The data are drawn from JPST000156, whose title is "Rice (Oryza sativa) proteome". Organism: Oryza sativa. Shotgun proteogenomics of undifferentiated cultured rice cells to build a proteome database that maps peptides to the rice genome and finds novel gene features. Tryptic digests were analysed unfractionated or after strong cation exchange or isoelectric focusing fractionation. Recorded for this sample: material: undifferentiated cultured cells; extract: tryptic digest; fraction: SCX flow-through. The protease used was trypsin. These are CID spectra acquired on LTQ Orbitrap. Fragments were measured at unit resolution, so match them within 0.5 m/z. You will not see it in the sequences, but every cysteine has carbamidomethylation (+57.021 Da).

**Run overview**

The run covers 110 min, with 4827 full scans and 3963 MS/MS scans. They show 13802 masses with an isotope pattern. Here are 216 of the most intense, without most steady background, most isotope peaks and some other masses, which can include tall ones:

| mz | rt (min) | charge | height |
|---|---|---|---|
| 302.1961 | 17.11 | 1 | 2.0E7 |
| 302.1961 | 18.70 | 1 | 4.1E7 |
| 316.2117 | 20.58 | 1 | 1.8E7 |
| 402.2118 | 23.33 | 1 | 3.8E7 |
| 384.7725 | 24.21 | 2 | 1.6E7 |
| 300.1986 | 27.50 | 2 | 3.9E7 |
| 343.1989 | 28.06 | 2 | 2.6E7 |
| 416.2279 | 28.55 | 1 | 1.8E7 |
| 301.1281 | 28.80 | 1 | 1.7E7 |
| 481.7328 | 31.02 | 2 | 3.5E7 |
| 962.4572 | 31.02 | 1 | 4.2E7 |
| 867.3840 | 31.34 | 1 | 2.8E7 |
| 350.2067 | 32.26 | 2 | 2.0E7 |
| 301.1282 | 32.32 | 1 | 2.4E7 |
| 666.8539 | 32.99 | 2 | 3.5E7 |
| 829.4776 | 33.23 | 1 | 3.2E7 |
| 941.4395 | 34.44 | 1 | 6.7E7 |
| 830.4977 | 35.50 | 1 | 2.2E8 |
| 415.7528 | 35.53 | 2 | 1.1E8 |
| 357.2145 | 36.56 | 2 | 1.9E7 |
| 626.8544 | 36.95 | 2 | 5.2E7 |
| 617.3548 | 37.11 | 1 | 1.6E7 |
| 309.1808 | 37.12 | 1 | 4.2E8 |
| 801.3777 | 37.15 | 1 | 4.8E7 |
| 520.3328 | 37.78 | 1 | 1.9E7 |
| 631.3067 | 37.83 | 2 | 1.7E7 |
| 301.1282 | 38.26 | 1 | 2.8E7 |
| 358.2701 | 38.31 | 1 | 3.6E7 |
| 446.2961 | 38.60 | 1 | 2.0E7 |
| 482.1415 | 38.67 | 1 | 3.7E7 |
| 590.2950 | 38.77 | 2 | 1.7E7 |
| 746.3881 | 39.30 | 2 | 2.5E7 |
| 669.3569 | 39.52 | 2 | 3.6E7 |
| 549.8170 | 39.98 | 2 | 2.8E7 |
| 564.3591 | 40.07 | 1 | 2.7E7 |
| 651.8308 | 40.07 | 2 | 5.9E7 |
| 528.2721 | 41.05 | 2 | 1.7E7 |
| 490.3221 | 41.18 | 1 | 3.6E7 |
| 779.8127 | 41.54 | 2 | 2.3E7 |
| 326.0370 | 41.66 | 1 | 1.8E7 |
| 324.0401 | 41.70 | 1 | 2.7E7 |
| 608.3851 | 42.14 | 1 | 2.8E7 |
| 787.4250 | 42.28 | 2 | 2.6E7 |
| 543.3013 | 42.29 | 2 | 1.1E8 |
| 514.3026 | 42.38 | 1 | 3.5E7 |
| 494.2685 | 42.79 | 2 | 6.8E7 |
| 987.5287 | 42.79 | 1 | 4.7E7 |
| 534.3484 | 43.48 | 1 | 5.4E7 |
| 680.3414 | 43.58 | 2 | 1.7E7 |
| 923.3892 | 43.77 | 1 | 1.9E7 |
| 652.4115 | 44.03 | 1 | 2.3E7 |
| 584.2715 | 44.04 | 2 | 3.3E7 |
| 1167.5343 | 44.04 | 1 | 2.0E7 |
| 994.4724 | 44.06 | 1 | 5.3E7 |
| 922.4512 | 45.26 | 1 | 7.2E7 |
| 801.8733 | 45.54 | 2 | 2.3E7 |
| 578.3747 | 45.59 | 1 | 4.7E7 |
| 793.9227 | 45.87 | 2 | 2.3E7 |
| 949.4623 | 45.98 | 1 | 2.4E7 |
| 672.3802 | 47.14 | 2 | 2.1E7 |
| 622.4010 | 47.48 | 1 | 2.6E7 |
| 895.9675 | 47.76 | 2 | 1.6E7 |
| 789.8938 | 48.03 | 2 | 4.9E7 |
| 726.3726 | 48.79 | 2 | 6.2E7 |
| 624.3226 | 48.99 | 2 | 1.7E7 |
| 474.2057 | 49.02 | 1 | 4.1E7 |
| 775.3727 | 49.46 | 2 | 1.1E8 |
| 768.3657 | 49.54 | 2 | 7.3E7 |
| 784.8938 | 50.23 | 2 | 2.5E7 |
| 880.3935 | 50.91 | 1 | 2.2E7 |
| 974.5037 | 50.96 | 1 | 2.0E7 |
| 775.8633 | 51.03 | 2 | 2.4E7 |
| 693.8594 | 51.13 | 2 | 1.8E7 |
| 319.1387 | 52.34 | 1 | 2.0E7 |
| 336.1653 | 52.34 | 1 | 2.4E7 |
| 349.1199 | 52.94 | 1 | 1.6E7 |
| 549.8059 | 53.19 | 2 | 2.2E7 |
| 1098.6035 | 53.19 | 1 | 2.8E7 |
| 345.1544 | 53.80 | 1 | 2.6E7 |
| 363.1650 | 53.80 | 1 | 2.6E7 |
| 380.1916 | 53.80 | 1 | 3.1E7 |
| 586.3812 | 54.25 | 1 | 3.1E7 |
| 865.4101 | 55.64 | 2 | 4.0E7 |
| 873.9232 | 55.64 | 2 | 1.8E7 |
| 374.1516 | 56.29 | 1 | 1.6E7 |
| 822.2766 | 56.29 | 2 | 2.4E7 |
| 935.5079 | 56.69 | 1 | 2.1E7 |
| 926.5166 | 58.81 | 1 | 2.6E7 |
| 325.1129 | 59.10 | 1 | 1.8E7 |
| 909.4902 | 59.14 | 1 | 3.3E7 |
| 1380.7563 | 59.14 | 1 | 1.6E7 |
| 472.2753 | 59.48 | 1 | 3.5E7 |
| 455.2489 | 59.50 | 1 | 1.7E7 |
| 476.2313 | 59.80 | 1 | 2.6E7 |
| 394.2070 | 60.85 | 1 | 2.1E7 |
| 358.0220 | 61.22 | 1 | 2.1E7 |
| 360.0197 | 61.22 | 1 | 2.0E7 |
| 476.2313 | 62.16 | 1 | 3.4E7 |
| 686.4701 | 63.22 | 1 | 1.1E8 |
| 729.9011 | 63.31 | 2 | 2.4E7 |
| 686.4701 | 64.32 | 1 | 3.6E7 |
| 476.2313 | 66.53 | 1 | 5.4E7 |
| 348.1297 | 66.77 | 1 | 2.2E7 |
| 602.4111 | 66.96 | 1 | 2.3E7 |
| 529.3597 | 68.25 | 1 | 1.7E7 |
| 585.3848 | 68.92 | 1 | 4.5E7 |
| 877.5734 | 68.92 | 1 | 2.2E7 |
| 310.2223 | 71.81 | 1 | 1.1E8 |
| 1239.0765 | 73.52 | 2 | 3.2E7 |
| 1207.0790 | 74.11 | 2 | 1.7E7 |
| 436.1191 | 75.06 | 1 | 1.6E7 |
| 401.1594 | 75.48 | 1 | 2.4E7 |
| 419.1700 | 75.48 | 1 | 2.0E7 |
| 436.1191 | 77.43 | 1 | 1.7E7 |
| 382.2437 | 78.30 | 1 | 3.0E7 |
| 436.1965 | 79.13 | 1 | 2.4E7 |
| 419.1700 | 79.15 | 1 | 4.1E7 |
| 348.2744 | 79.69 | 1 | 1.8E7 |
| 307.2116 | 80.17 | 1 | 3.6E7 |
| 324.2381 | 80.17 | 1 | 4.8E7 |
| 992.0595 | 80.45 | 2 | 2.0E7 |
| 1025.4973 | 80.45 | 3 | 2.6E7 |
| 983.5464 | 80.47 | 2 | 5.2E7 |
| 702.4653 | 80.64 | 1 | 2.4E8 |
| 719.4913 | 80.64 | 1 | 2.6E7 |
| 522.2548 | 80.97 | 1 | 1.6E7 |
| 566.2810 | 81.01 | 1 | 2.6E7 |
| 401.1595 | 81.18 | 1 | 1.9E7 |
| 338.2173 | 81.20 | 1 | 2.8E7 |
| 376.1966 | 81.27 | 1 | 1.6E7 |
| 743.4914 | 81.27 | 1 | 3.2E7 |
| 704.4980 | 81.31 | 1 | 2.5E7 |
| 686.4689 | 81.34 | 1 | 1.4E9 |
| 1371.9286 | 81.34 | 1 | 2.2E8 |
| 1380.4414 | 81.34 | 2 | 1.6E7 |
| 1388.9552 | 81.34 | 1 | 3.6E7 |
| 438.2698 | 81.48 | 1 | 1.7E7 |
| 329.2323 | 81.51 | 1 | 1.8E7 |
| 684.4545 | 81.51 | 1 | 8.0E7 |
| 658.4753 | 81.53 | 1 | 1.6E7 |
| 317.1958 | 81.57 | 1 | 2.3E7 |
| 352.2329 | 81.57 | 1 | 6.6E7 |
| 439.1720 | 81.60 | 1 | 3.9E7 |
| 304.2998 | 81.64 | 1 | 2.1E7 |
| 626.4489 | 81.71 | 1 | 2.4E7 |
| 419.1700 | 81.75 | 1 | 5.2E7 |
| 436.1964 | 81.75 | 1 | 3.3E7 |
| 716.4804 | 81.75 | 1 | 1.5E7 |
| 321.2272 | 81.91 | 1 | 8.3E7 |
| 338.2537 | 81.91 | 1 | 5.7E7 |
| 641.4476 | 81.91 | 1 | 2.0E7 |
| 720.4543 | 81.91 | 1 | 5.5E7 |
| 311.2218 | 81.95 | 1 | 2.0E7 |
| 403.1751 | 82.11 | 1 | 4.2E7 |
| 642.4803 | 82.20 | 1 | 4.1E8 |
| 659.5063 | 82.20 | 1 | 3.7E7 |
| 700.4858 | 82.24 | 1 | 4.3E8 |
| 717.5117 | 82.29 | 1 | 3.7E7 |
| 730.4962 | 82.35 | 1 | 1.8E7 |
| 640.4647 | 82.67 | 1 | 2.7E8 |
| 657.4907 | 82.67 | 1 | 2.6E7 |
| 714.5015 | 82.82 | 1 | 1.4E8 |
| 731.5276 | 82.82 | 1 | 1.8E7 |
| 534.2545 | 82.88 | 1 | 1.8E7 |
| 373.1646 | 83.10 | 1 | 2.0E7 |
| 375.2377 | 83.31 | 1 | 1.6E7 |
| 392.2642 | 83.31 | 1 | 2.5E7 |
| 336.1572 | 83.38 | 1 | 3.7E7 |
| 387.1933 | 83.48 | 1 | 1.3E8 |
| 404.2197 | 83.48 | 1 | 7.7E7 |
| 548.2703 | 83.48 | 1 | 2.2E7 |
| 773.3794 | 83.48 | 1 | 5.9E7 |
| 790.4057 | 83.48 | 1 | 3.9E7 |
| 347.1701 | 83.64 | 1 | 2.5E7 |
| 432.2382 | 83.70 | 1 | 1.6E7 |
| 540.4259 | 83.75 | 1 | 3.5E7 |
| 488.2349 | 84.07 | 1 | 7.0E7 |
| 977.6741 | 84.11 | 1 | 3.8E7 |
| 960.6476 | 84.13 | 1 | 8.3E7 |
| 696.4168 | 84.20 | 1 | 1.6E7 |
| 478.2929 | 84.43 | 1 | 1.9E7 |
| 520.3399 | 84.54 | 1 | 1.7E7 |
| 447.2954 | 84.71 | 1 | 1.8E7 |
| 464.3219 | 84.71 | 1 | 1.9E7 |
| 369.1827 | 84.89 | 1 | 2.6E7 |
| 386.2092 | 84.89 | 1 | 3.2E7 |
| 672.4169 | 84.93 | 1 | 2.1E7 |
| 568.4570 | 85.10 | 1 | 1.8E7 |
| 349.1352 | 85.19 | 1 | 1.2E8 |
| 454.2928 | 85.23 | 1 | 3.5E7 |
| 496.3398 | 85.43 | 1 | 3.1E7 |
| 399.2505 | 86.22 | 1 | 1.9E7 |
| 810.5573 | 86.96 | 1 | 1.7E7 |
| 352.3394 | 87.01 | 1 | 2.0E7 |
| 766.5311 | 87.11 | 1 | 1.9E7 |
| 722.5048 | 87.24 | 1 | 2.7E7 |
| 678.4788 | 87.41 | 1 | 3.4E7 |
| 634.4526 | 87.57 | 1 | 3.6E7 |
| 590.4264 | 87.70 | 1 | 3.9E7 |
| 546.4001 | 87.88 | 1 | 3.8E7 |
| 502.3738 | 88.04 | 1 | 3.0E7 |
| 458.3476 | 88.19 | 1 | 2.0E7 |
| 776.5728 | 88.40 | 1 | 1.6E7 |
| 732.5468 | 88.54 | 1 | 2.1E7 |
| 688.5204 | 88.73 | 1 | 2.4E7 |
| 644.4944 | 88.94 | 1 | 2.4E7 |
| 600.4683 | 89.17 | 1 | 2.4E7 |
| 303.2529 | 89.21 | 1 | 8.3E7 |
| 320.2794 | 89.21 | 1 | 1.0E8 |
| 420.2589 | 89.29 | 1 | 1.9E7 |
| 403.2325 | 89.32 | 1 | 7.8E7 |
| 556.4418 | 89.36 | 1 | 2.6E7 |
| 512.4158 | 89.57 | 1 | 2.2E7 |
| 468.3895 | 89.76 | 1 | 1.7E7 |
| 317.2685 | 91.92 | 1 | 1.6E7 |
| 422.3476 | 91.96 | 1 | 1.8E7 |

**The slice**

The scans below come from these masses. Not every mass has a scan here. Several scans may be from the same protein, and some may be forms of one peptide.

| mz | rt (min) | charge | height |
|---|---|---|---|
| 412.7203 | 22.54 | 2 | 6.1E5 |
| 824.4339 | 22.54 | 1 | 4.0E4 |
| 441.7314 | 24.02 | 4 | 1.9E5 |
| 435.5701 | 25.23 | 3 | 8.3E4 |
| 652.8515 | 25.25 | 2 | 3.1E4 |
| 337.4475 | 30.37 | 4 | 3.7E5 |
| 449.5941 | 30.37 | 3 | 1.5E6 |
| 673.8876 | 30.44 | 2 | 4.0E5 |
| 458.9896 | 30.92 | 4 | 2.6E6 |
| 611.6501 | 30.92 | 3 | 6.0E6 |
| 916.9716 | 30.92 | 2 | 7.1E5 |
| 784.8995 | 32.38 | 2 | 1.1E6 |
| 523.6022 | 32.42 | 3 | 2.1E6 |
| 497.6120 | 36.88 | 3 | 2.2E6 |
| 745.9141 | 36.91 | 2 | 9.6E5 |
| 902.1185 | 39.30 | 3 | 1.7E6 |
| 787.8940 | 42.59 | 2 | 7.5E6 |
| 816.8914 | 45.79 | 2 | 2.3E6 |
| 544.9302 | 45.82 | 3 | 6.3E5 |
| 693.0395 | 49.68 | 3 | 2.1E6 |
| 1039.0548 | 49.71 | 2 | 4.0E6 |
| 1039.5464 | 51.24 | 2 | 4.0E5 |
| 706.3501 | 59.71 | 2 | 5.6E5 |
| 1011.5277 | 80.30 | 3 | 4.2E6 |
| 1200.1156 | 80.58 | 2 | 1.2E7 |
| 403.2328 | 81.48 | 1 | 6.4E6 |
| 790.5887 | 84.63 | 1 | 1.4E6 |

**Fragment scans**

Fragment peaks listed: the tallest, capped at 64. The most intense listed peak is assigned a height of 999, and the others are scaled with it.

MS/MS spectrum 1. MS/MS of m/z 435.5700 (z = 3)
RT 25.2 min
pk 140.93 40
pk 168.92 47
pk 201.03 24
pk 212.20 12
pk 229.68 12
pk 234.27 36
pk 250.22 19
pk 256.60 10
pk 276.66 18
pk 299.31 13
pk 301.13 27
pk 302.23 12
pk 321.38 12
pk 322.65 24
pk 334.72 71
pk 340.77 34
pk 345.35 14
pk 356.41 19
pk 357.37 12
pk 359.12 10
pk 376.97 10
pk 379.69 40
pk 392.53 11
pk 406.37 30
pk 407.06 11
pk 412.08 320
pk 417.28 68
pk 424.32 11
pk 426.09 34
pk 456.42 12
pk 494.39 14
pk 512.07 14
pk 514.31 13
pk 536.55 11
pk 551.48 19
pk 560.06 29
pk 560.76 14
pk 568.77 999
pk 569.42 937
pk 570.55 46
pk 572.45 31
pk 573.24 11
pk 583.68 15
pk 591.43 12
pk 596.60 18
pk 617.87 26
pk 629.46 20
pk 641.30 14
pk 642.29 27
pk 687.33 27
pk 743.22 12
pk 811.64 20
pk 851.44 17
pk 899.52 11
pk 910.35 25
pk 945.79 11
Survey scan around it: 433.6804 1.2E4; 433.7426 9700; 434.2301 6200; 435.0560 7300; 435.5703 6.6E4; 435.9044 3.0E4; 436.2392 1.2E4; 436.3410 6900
Sequence: APPEVVAEHTVR 85%
Protein: a variant or close relative of Fructose-bisphosphate aldolase 1, cytoplasmic (FBA1, P17784)
Ions assigned: 140.93 = a2 | 168.92 = b2 | 379.69 = y10+++ | 412.08 = y11+++ | 568.77 = y10++ | 910.35 = y8

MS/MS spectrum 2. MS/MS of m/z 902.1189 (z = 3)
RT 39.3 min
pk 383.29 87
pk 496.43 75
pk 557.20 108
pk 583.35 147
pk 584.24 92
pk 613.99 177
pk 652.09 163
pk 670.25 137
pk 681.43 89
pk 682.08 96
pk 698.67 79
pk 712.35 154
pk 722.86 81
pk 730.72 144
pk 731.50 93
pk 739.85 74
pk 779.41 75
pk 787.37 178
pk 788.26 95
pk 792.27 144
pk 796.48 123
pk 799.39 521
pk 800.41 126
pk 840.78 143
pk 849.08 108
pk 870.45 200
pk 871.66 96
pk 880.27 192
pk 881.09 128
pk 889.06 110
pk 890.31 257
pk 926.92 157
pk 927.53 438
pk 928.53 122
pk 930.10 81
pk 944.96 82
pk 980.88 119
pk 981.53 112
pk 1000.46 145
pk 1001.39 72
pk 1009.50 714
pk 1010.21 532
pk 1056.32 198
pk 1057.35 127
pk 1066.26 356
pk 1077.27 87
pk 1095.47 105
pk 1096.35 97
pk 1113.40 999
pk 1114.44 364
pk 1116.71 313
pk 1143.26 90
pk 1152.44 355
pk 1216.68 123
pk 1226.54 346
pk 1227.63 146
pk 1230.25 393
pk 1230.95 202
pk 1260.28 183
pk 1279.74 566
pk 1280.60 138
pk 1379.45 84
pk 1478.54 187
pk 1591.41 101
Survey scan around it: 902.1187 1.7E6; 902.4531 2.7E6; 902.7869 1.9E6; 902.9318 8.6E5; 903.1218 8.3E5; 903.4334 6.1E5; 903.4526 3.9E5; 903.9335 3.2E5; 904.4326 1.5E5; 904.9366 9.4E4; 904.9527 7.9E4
Sequence: ANSEATLGTYKGDAVLGEGASESLHVK 99%
Protein: Fructose-bisphosphate aldolase 1, cytoplasmic (FBA1, P17784)
Ions assigned: 383.29 = y3 | 496.43 = y4 | 557.20 = b6-NH3 or y11++ | 583.35 = y5 | 613.99 = y12++ | 670.25 = b7-NH3 | 681.43 = b14-H2O++ | 698.67 = y14++ | 712.35 = y6 | 739.85 = b15++ | 787.37 = b16-H2O++ | 796.48 = b16++ | 799.39 = y7 | 800.41 = y7 iso1 | 849.08 = y17++ | 870.45 = y8 | 927.53 = y9 | 928.53 = y9 iso1 | 980.88 = y19++ | 1009.50 = y20++ | 1056.32 = y10 | 1057.35 = y10 iso1 | 1066.26 = y21++ | 1095.47 = y11-H2O | 1113.40 = y11 | 1114.44 = y11 iso1 | 1116.71 = y22++ | 1143.26 = y23-H2O++ | 1152.44 = y23++ | 1216.68 = y24++ | 1226.54 = y12 | 1227.63 = y12 iso1 | 1230.25 = b25++ | 1260.28 = y25++ | 1279.74 = b26++ | 1379.45 = b14 | 1478.54 = b15

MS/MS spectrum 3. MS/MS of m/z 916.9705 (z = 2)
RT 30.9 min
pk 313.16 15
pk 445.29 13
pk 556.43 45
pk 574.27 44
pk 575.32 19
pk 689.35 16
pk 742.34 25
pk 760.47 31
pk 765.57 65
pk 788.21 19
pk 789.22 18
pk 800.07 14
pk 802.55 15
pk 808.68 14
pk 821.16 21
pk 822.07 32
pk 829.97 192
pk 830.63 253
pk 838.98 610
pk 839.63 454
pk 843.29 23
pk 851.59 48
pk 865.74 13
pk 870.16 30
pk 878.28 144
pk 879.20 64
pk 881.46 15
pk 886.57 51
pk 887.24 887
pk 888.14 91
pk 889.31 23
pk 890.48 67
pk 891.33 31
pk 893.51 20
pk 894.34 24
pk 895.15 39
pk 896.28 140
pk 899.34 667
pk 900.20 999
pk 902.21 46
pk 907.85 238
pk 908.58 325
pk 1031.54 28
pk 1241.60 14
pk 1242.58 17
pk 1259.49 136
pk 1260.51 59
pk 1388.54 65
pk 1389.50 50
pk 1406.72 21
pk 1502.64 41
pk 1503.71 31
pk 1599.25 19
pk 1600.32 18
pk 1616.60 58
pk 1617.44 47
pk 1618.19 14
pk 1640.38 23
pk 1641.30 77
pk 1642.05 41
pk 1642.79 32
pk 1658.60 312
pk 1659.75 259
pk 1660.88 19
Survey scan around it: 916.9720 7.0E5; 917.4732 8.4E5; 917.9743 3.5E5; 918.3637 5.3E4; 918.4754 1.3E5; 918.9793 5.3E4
Sequence: RFASINVENVEENRR 99%
Protein: Fructose-bisphosphate aldolase 1, cytoplasmic (FBA1, P17784) (or a close relative)
Ions assigned: 574.27 = y4 | 760.47 = a7 | 765.57 = y13++ | 829.97 = b14++ or y14-H2O++ | 838.98 = y14++ | 899.34 = b8-H2O or y7-NH3 | 900.20 = b8-NH3 | 907.85 = parent-H2O++ | 1031.54 = b9 | 1259.49 = b11 | 1260.51 = b11 iso1 | 1388.54 = b12 | 1389.50 = b12 iso1 | 1502.64 = b13 | 1503.71 = b13 iso1 | 1658.60 = b14 | 1659.75 = b14 iso1

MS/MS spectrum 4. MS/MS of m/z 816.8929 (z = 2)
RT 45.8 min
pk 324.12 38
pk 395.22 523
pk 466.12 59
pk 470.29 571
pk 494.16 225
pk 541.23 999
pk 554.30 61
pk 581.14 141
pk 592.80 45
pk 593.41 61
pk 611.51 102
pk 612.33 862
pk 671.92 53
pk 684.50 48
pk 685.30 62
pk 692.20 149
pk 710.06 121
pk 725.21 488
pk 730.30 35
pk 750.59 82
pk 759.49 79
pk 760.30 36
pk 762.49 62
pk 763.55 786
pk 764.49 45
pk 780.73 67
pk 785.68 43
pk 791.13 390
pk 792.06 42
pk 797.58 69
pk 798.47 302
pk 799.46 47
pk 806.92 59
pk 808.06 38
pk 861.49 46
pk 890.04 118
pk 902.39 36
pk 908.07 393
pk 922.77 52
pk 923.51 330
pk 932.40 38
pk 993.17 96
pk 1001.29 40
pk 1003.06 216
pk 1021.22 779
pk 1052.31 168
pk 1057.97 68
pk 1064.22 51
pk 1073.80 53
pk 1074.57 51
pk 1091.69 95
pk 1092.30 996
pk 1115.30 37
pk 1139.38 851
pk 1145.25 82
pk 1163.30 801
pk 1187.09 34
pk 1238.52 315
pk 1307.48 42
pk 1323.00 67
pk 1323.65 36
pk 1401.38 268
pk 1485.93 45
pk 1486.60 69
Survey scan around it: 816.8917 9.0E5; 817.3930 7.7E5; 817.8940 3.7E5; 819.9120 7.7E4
Sequence: CAYVSEVVLAACYK 99%
Protein: Fructose-bisphosphate aldolase 1, cytoplasmic (FBA1, P17784) (or a close relative)
Ions assigned: 395.22 = b3 | 466.12 = a4 | 470.29 = y3 | 494.16 = b4 | 541.23 = y4 | 581.14 = b5 | 612.33 = y5 | 692.20 = b6-H2O | 710.06 = b6 | 725.21 = y6 | 791.13 = b7-H2O | 792.06 = b7-H2O iso1 | 908.07 = b8 | 923.51 = y8 | 1021.22 = b9 | 1052.31 = y9 | 1092.30 = b10 | 1139.38 = y10 | 1145.25 = b11-H2O | 1163.30 = b11 | 1238.52 = y11 | 1323.65 = b12 | 1401.38 = y12 | 1486.60 = b13

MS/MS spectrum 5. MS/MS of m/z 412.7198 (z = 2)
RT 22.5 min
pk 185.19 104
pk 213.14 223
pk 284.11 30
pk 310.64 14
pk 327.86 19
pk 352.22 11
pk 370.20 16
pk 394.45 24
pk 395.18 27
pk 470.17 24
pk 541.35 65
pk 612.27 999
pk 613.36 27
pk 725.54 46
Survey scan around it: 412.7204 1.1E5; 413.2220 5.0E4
Compared with scan 4, this peptide measures about 808.35 Da lighter. The peaks in common include scan 4's y3, y4, y5 and y6. Shifted by that mass: that scan's b9 to 213.14 (b2 here), b10 to 284.11 (b3 here).
Sequence: VLAACYK 99%
Protein: Fructose-bisphosphate aldolase 1, cytoplasmic (FBA1, P17784) (or a close relative)
Ions assigned: 185.19 = a2 | 213.14 = b2 | 284.11 = b3 | 470.17 = y3 | 541.35 = y4 | 612.27 = y5 | 613.36 = y5 iso1 | 725.54 = y6

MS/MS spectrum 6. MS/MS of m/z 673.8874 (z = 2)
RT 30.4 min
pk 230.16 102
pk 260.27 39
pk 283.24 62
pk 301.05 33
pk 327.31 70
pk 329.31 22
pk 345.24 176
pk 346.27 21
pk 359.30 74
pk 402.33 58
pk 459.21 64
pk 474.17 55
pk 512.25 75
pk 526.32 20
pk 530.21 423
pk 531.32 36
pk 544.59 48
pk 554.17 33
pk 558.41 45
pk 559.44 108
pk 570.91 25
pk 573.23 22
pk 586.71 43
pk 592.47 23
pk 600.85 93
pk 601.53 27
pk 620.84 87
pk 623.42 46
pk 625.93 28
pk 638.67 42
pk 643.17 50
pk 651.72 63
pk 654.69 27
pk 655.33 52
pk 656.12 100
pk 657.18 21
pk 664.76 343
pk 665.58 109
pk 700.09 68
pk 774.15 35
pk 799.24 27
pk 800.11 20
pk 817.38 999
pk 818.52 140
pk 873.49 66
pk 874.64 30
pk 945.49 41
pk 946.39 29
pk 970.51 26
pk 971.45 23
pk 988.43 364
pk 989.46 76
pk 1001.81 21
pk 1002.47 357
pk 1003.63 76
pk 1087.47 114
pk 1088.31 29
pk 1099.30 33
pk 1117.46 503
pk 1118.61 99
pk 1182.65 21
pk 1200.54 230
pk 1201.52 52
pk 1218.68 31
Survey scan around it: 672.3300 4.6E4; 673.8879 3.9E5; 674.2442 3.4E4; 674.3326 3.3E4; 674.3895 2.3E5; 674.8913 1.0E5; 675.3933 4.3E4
Sequence: TKDGKPFVDVLK 99%
Protein: Fructose-bisphosphate aldolase 1, cytoplasmic (FBA1, P17784) (or a close relative)
Ions assigned: 230.16 = b2 | 260.27 = y2 | 345.24 = b3 | 359.30 = y3 | 474.17 = y4 | 512.25 = b5-H2O | 530.21 = b5 | 531.32 = b5 iso1 | 559.44 = y10++ | 573.23 = y5 | 600.85 = b11++ | 623.42 = y11++ | 664.76 = parent-H2O++ | 817.38 = y7 | 818.52 = y7 iso1 | 873.49 = b8 | 874.64 = b8 iso1 | 945.49 = y8 | 946.39 = y8 iso1 | 970.51 = b9-H2O | 988.43 = b9 | 989.46 = b9 iso1 | 1002.47 = y9 | 1003.63 = y9 iso1 | 1087.47 = b10 | 1088.31 = b10 iso1 | 1117.46 = y10 | 1118.61 = y10 iso1 | 1182.65 = b11-H2O | 1200.54 = b11 | 1201.52 = b11 iso1

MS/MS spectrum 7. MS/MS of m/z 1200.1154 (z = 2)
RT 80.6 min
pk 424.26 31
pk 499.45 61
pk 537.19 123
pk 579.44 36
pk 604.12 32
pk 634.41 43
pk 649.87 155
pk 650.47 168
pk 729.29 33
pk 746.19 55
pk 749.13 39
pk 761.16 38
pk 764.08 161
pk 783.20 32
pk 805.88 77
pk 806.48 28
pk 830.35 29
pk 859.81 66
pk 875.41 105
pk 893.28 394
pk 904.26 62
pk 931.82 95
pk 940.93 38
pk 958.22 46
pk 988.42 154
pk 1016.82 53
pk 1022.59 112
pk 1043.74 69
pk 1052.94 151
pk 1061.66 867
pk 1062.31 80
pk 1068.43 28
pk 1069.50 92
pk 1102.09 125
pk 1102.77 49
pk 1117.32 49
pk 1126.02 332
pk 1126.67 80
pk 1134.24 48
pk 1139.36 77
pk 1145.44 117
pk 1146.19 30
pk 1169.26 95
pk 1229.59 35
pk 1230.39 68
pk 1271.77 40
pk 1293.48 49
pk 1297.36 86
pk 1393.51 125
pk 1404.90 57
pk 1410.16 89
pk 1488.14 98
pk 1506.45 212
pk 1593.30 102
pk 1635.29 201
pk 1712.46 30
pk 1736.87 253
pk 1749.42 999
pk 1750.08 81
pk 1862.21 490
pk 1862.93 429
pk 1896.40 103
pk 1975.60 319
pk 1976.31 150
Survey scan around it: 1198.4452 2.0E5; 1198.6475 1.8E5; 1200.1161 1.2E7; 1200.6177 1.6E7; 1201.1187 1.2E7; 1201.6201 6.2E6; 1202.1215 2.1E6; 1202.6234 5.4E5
Sequence: ELLFCTPGALQYLSGVILFEE 99%
Protein: Fructose-bisphosphate aldolase 1, cytoplasmic (FBA1, P17784)
Ions assigned: 537.19 = y4 | 649.87 = y5 | 746.19 = b6-H2O | 749.13 = y6 | 764.08 = b6 | 893.28 = y8 | 988.42 = y9-H2O | 1169.26 = y10 | 1230.39 = b11 | 1297.36 = y11 | 1393.51 = b12 | 1506.45 = b13 | 1736.87 = y16 | 1749.42 = b16 | 1862.93 = b17 | 1975.60 = b18

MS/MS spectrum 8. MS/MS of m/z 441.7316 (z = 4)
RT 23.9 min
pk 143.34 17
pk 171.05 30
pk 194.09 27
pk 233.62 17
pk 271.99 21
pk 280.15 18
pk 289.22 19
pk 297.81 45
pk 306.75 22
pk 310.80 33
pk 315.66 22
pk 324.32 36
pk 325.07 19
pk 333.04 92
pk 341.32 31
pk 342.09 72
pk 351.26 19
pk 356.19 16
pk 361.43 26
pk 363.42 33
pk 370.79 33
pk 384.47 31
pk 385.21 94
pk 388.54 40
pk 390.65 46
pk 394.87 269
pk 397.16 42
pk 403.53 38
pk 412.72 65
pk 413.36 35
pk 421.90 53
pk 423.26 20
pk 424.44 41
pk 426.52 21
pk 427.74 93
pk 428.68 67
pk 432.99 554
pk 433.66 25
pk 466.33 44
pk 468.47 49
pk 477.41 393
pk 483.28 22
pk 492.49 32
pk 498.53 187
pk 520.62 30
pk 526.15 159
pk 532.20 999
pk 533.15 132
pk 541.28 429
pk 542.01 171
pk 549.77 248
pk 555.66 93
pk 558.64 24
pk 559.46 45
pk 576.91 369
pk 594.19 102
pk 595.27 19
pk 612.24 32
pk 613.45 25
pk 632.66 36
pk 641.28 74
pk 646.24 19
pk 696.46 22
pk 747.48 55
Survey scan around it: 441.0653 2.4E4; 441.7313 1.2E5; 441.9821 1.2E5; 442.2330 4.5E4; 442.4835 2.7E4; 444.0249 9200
Sequence: unknown

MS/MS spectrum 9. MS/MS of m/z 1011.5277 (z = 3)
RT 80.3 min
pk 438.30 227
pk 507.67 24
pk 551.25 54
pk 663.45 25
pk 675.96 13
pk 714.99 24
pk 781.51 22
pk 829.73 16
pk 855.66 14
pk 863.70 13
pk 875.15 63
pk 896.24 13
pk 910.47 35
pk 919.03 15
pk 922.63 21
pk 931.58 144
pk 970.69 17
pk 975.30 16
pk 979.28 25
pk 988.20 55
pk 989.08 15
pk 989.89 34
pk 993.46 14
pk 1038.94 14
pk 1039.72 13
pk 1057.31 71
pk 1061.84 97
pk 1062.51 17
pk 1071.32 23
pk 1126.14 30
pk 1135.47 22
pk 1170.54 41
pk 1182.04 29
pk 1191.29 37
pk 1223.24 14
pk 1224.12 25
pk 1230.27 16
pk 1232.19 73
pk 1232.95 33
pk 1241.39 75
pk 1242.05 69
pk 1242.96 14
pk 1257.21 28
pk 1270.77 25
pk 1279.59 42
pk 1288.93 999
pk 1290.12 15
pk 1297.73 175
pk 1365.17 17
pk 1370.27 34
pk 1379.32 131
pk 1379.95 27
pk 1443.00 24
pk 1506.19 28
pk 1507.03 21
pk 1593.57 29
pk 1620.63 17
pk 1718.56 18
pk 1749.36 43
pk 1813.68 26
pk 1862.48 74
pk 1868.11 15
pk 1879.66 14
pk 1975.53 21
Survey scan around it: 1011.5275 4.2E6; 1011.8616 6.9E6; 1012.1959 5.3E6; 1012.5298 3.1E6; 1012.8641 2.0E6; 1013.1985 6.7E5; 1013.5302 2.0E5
Sequence: ELLFCTPGALQYLSGVILFEETLYQK 90%
Protein: Fructose-bisphosphate aldolase 1, cytoplasmic (FBA1, P17784)
Ions assigned: 438.30 = y3 | 551.25 = y4 | 663.45 = b5 | 781.51 = y6 | 910.47 = y7 | 931.58 = b17++ | 1057.31 = y8 | 1061.84 = b19++ | 1126.14 = y20-H2O++ | 1170.54 = y9 | 1182.04 = b21-H2O++ | 1191.29 = b21++ | 1288.93 = b23-H2O++ | 1297.73 = b23++ | 1379.32 = b24++ | 1593.57 = b14

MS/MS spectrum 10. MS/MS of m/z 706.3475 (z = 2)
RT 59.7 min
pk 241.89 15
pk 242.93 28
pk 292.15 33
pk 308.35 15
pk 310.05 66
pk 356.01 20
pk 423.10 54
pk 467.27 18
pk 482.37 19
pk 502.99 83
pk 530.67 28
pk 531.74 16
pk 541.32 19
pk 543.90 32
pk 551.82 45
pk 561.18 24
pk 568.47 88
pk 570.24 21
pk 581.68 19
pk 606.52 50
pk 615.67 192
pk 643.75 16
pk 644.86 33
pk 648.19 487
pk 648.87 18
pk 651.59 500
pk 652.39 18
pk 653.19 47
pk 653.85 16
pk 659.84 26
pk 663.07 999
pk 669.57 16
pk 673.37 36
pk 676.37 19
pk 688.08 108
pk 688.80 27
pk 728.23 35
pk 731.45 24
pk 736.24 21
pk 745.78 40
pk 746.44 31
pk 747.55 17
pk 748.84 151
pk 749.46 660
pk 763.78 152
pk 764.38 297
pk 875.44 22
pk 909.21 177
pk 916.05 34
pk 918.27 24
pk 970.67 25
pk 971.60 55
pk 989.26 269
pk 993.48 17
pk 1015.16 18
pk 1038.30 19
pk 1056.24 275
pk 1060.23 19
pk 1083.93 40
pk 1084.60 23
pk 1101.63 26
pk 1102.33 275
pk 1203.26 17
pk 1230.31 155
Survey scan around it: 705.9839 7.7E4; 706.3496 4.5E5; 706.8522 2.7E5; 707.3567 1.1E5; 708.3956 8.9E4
Compared with scan 7, this peptide measures about 987.54 Da lighter. Recurring here: that scan's b6 and b11. Shifted by that mass: that scan's y11 to 310.05 (y2 here), y16 to 749.46 (y7 here).
Sequence: ELLFCTPGALQY 99%
Protein: Fructose-bisphosphate aldolase 1, cytoplasmic (FBA1, P17784) (or a close relative)
Ions assigned: 242.93 = b2 | 310.05 = y2 | 356.01 = b3 | 423.10 = y3 | 502.99 = b4 | 648.19 = y6 | 663.07 = b5 | 736.24 = a6 | 749.46 = y7 | 764.38 = b6 | 909.21 = y8 | 918.27 = b8 | 989.26 = b9 | 1056.24 = y9 | 1102.33 = b10 | 1230.31 = b11

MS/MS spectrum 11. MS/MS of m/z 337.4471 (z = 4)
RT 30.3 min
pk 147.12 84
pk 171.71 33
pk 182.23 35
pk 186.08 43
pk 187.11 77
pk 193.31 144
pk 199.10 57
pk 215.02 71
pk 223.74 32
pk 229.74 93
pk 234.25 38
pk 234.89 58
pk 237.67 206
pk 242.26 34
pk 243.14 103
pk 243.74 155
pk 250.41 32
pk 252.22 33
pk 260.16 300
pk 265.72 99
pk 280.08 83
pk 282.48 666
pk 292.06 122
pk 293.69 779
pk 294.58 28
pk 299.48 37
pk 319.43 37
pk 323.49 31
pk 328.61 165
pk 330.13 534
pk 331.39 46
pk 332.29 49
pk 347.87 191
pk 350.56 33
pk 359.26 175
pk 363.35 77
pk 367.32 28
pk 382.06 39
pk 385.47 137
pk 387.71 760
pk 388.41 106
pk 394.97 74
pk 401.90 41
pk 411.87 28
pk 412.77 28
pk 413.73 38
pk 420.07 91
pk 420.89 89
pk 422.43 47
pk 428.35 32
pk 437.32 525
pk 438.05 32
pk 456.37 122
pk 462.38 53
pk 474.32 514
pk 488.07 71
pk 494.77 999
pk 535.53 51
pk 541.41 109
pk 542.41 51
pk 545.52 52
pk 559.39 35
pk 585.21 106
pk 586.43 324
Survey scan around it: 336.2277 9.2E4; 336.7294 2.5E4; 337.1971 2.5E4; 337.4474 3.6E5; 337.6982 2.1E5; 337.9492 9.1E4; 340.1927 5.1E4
Same neutral mass as scan 6, at another charge and at about the same time. Recurring here: that scan's y2, y3 and y4.
Sequence: TKDGKPFVDVLK 99%
Protein: Fructose-bisphosphate aldolase 1, cytoplasmic (FBA1, P17784) (or a close relative)
Ions assigned: 147.12 = y1 | 237.67 = y4++ | 243.14 = y2-NH3 | 260.16 = y2 | 265.72 = b5++ | 292.06 = b8+++ | 359.26 = y3 | 387.71 = b7++ | 437.32 = b8++ | 474.32 = y4 | 494.77 = b9++

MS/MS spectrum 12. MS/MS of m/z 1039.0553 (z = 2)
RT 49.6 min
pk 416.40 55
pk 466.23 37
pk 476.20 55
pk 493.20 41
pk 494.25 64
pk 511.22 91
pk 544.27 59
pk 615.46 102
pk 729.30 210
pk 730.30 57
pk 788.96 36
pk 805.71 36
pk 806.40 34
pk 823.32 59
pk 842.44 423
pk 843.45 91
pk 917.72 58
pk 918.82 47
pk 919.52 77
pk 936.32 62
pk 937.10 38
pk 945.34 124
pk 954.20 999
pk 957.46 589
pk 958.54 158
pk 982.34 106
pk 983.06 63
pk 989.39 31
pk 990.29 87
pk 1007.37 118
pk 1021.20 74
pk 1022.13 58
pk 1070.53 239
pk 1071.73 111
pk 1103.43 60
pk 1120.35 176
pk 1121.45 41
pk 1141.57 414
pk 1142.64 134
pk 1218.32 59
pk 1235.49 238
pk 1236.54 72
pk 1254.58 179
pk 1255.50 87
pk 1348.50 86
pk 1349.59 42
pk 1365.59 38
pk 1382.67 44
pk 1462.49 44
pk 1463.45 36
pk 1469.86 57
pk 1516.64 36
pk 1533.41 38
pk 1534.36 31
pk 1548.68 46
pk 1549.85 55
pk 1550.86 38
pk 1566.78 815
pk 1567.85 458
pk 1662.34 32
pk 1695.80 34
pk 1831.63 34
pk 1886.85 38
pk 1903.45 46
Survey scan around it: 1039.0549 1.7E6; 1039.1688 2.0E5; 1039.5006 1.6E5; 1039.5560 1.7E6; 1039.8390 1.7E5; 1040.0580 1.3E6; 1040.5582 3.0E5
Sequence: IGPNEPSQLAIDLNAQGLAR 99%
Protein: Fructose-bisphosphate aldolase 1, cytoplasmic (FBA1, P17784)
Ions assigned: 493.20 = b5-H2O | 494.25 = b5-NH3 | 511.22 = b5 | 544.27 = y5 | 615.46 = y6 | 729.30 = y7 | 730.30 = y7 iso1 | 806.40 = b8-NH3 | 823.32 = b8 | 842.44 = y8 | 843.45 = y8 iso1 | 919.52 = b9-NH3 | 936.32 = b9 | 954.20 = y18++ | 957.46 = y9 | 958.54 = y9 iso1 | 982.34 = y19++ | 989.39 = b10-H2O | 990.29 = b10-NH3 | 1007.37 = b10 | 1070.53 = y10 | 1071.73 = y10 iso1 | 1103.43 = b11-NH3 | 1120.35 = b11 | 1121.45 = b11 iso1 | 1141.57 = y11 | 1142.64 = y11 iso1 | 1235.49 = b12 | 1254.58 = y12 | 1255.50 = y12 iso1 | 1348.50 = b13 | 1349.59 = b13 iso1 | 1365.59 = y13-NH3 | 1382.67 = y13 | 1469.86 = y14 | 1516.64 = b15-NH3 | 1548.68 = y15-H2O | 1549.85 = y15-NH3 | 1550.86 = y15-NH3 iso1 | 1566.78 = y15 | 1567.85 = y15 iso1 | 1695.80 = y16

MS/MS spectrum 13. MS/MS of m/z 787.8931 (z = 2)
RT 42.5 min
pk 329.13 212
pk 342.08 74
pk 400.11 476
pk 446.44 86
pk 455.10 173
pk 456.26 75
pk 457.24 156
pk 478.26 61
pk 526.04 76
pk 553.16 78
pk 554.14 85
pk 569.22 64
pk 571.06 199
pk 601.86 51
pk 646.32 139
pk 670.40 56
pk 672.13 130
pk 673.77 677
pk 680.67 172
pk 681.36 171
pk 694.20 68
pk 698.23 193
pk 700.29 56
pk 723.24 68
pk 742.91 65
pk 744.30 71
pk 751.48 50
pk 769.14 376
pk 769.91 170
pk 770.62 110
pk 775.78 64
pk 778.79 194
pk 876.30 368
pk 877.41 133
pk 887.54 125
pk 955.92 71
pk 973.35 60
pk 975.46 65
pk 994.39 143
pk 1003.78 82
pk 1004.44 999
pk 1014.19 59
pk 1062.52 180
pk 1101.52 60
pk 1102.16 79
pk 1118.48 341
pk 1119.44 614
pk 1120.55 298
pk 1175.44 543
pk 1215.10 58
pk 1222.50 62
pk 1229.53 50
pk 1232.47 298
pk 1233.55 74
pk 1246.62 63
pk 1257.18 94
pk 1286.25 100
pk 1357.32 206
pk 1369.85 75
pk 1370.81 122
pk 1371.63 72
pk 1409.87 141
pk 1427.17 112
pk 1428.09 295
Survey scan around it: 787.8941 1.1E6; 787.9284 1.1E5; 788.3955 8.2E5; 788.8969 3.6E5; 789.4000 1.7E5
Sequence: (ac)-SQAAGNPYAAELAAAK 99%
Protein: 3'(2'),5'-bisphosphate nucleotidase (Os12g0183300, Q2QWT4)
Ions assigned: 329.13 = b3 | 342.08 = y4-H2O | 400.11 = b4 | 455.10 = y5-H2O | 457.24 = b5 | 553.16 = b6-H2O | 554.14 = b6-NH3 | 571.06 = b6 | 723.24 = y15++ | 744.30 = y8 | 778.79 = parent-H2O++ | 973.35 = b10 | 1004.44 = y10 | 1101.52 = y11-NH3 | 1118.48 = y11 | 1175.44 = y12 | 1229.53 = y13-NH3 | 1246.62 = y13 | 1357.32 = b14

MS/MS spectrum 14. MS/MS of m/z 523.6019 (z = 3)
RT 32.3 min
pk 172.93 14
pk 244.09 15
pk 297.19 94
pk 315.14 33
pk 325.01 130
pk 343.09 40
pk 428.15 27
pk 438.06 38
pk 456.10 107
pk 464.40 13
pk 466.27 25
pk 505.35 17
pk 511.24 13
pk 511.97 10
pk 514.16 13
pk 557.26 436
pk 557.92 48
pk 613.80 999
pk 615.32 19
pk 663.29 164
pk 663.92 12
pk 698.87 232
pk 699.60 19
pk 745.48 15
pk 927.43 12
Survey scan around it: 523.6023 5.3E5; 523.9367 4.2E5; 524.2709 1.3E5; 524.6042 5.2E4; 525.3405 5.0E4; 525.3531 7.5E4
Relative to scan 2, this peptide measures about 1135.55 Da lighter. Shared peaks include that scan's y9, y12++ and y14++. Moved by the same mass: scan 2's b15 to 343.09 (b4 here).
Sequence: GDAVLGEGASESLHVK 90%
Protein: Fructose-bisphosphate aldolase 1, cytoplasmic (FBA1, P17784) (or a close relative)
Ions assigned: 315.14 = a4 | 325.01 = b4-H2O | 343.09 = b4 | 428.15 = a5 | 438.06 = b5-H2O | 456.10 = b5 | 466.27 = y14+++ | 557.26 = y11++ | 613.80 = y12++ | 663.29 = y13++ | 698.87 = y14++ | 927.43 = y9

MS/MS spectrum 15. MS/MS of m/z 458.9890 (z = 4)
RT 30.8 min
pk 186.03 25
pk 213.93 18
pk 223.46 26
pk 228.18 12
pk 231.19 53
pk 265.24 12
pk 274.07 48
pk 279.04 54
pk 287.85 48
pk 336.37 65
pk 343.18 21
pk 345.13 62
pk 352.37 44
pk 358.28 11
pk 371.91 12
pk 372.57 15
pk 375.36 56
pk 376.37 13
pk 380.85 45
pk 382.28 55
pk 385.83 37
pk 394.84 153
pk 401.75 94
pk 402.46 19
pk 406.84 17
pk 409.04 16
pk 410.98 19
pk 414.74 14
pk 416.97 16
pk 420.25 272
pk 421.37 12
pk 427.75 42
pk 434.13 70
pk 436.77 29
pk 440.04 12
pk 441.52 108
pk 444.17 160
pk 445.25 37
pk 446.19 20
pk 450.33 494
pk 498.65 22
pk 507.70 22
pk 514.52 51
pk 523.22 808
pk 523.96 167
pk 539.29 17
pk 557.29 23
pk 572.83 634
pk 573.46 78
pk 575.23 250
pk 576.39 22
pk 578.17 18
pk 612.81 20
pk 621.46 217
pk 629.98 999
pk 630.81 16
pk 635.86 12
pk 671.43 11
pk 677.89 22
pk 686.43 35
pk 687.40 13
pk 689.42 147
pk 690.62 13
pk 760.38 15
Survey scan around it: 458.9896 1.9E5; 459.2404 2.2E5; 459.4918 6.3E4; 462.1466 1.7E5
Sequence: RFASINVENVEENRR 99%
Protein: Fructose-bisphosphate aldolase 1, cytoplasmic (FBA1, P17784) (or a close relative)
Ions assigned: 375.36 = b3 | 376.37 = b3 iso1 | 394.84 = b7++ | 401.75 = y6++ | 420.25 = y10+++ | 444.17 = b4-H2O | 523.22 = y8++ | 572.83 = y9++ | 575.23 = b5 | 576.39 = b5 iso1 | 621.46 = b11-H2O++ or y10-NH3++ | 629.98 = y10++ | 689.42 = b6 | 690.62 = b6 iso1

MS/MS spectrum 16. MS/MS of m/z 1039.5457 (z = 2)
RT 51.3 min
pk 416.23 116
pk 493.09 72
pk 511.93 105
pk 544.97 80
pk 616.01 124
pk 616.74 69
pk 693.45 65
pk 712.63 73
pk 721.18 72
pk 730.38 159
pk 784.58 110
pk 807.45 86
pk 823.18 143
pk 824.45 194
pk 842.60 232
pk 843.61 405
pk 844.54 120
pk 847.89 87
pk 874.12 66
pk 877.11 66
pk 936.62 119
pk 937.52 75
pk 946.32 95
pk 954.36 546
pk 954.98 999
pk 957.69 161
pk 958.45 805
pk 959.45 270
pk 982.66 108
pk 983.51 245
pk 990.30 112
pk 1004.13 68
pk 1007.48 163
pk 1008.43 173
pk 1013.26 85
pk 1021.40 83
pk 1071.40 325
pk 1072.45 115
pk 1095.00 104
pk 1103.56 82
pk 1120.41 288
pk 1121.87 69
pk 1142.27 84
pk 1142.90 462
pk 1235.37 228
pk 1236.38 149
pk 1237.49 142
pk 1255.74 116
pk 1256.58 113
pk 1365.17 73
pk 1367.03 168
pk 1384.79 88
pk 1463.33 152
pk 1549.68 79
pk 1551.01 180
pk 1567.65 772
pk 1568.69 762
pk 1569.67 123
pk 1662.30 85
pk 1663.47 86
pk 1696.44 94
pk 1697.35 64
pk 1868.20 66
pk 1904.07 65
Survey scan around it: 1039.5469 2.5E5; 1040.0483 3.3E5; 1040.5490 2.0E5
Relative to scan 12, the neutral mass is about 0.98 Da heavier. The peaks in common include scan 12's b8, b10, b11 and b12.
Sequence: IGPNEPSQLAIDLNAQ(deam)GLAR 75% / IGPNEPSQLAIDLN(deam)AQGLAR 20%
Protein: Fructose-bisphosphate aldolase 1, cytoplasmic (FBA1, P17784)
Ions assigned for the first candidate: 416.23 = y4 | 493.09 = b5-H2O | 544.97 = y5 | 616.01 = y6 | 730.38 = y7 | 784.58 = y15++ | 823.18 = b8 | 843.61 = y8 | 844.54 = y8 iso1 | 954.98 = y18++ | 958.45 = y9 | 959.45 = y9 iso1 | 990.30 = b10-NH3 | 1007.48 = b10 | 1071.40 = y10 | 1072.45 = y10 iso1 | 1120.41 = b11 | 1142.27 = y11 | 1235.37 = b12 | 1236.38 = b12 iso1 | 1255.74 = y12 | 1256.58 = y12 iso1 | 1549.68 = y15-H2O | 1567.65 = y15 | 1568.69 = y15 iso1 | 1904.07 = b19

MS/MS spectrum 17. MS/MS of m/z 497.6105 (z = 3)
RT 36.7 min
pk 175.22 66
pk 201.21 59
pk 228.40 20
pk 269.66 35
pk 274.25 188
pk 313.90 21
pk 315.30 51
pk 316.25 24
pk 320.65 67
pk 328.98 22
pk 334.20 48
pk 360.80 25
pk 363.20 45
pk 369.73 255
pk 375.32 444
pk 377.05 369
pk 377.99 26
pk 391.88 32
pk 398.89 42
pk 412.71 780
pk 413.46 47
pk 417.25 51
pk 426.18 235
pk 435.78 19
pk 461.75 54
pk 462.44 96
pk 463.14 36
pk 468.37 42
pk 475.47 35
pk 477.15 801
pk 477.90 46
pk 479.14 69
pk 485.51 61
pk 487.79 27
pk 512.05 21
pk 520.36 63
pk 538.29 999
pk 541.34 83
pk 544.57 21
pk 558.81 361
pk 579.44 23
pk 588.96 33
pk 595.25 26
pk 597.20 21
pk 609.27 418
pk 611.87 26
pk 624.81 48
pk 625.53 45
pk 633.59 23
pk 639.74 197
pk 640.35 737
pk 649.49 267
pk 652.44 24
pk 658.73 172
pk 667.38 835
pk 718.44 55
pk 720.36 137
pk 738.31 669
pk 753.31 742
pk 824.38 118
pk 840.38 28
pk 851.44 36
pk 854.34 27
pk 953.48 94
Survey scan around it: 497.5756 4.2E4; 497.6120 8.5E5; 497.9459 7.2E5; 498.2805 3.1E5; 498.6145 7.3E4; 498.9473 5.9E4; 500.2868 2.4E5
Sequence: KVSPEVIAEYTVR 99%
Protein: Fructose-bisphosphate aldolase 1, cytoplasmic (FBA1, P17784)
Ions assigned: 175.22 = y1 | 274.25 = y2 | 315.30 = b3 | 320.65 = b6++ | 369.73 = y6++ | 375.32 = y3 | 377.05 = b7++ | 412.71 = b8++ | 426.18 = y7++ | 477.15 = b9++ | 520.36 = y4-H2O | 538.29 = y4 | 541.34 = b5 | 558.81 = b10++ | 588.96 = y10++ | 609.27 = b11++ | 640.35 = b6 | 649.49 = y5-H2O | 658.73 = b12++ | 667.38 = y5 | 720.36 = y6-H2O | 738.31 = y6 | 753.31 = b7 | 824.38 = b8 | 851.44 = y7 | 953.48 = b9

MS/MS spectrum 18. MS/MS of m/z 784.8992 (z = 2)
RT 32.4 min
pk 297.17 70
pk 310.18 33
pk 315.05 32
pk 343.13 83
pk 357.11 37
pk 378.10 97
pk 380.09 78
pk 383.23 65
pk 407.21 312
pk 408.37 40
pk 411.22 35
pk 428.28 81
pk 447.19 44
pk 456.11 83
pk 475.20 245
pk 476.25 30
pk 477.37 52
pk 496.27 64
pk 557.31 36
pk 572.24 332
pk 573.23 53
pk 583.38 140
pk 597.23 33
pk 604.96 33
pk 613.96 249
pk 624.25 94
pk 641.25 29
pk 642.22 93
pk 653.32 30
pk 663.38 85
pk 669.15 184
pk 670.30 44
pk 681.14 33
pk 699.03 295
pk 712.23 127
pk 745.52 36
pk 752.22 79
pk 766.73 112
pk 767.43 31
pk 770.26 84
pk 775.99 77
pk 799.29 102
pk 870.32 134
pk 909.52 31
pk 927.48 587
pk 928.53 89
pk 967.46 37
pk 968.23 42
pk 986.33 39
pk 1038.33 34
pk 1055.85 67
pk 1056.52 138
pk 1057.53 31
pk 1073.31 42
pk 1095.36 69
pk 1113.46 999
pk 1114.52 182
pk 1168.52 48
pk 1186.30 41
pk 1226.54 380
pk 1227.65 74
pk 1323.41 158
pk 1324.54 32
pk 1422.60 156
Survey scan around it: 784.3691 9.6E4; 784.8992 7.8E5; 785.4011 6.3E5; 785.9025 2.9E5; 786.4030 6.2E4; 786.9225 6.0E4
Same neutral mass as scan 14, in a different charge state and at about the same time. Recurring here: that scan's b4, b5, y9, y11++, y12++, y13++ and y14++.
Sequence: GDAVLGEGASESLHVK 99%
Protein: Fructose-bisphosphate aldolase 1, cytoplasmic (FBA1, P17784) (or a close relative)
Ions assigned: 315.05 = a4 | 343.13 = b4 | 383.23 = y3 | 428.28 = a5 | 456.11 = b5 | 496.27 = y4 | 557.31 = y11++ | 583.38 = y5 | 613.96 = y12++ | 624.25 = b7-H2O | 642.22 = b7 | 663.38 = y13++ | 681.14 = b8-H2O | 699.03 = y14++ | 712.23 = y6 | 752.22 = b9-H2O | 770.26 = b9 | 775.99 = parent-H2O++ | 799.29 = y7 | 870.32 = y8 | 909.52 = y9-H2O | 927.48 = y9 | 928.53 = y9 iso1 | 986.33 = b11 | 1038.33 = y10-H2O | 1056.52 = y10 | 1057.53 = y10 iso1 | 1073.31 = b12 | 1095.36 = y11-H2O | 1113.46 = y11 | 1114.52 = y11 iso1 | 1168.52 = b13-H2O | 1226.54 = y12 | 1227.65 = y12 iso1 | 1323.41 = b14 | 1324.54 = b14 iso1 | 1422.60 = b15

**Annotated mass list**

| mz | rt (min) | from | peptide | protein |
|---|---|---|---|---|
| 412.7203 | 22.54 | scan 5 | VLAACYK | FBA1 (or a close relative) |
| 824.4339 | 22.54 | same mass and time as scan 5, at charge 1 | VLAACYK | FBA1 (or a close relative) |
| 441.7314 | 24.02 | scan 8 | unknown | - |
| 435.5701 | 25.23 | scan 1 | APPEVVAEHTVR | a variant or close relative of FBA1 |
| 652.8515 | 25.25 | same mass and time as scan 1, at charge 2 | APPEVVAEHTVR | a variant or close relative of FBA1 |
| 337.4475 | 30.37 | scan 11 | TKDGKPFVDVLK | FBA1 (or a close relative) |
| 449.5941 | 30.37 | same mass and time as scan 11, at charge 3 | TKDGKPFVDVLK | FBA1 (or a close relative) |
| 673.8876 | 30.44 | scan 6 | TKDGKPFVDVLK | FBA1 (or a close relative) |
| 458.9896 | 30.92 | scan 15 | RFASINVENVEENRR | FBA1 (or a close relative) |
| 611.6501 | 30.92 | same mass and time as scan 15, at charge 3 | RFASINVENVEENRR | FBA1 (or a close relative) |
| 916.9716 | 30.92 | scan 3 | RFASINVENVEENRR | FBA1 (or a close relative) |
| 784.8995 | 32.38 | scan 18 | GDAVLGEGASESLHVK | FBA1 (or a close relative) |
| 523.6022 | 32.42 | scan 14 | GDAVLGEGASESLHVK | FBA1 (or a close relative) |
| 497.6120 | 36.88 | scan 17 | KVSPEVIAEYTVR | FBA1 |
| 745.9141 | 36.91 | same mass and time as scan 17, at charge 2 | KVSPEVIAEYTVR | FBA1 |
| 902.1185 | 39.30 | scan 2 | ANSEATLGTYKGDAVLGEGASESLHVK | FBA1 |
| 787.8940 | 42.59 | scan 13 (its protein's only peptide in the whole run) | (ac)-SQAAGNPYAAELAAAK | Os12g0183300 (rests on one peptide) |
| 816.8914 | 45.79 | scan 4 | CAYVSEVVLAACYK | FBA1 (or a close relative) |
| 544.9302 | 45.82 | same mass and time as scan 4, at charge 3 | CAYVSEVVLAACYK | FBA1 (or a close relative) |
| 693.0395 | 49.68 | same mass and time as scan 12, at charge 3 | IGPNEPSQLAIDLNAQGLAR | FBA1 |
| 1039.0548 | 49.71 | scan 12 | IGPNEPSQLAIDLNAQGLAR | FBA1 |
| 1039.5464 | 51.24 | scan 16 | IGPNEPSQLAIDLNAQ(deam)GLAR (site uncertain) | FBA1 |
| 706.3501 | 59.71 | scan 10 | ELLFCTPGALQY | FBA1 (or a close relative) |
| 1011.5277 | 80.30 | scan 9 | ELLFCTPGALQYLSGVILFEETLYQK | FBA1 |
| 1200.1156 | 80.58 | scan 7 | ELLFCTPGALQYLSGVILFEE | FBA1 |
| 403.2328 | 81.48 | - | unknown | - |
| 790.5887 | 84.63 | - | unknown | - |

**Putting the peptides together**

- Scans 1, 2, 3, 4, 5, 6, 7, 9, 10, 11, 12, 14, 15, 16, 17 and 18: 12 peptides of Fructose-bisphosphate aldolase 1, cytoplasmic (FBA1, P17784) or of its close relatives.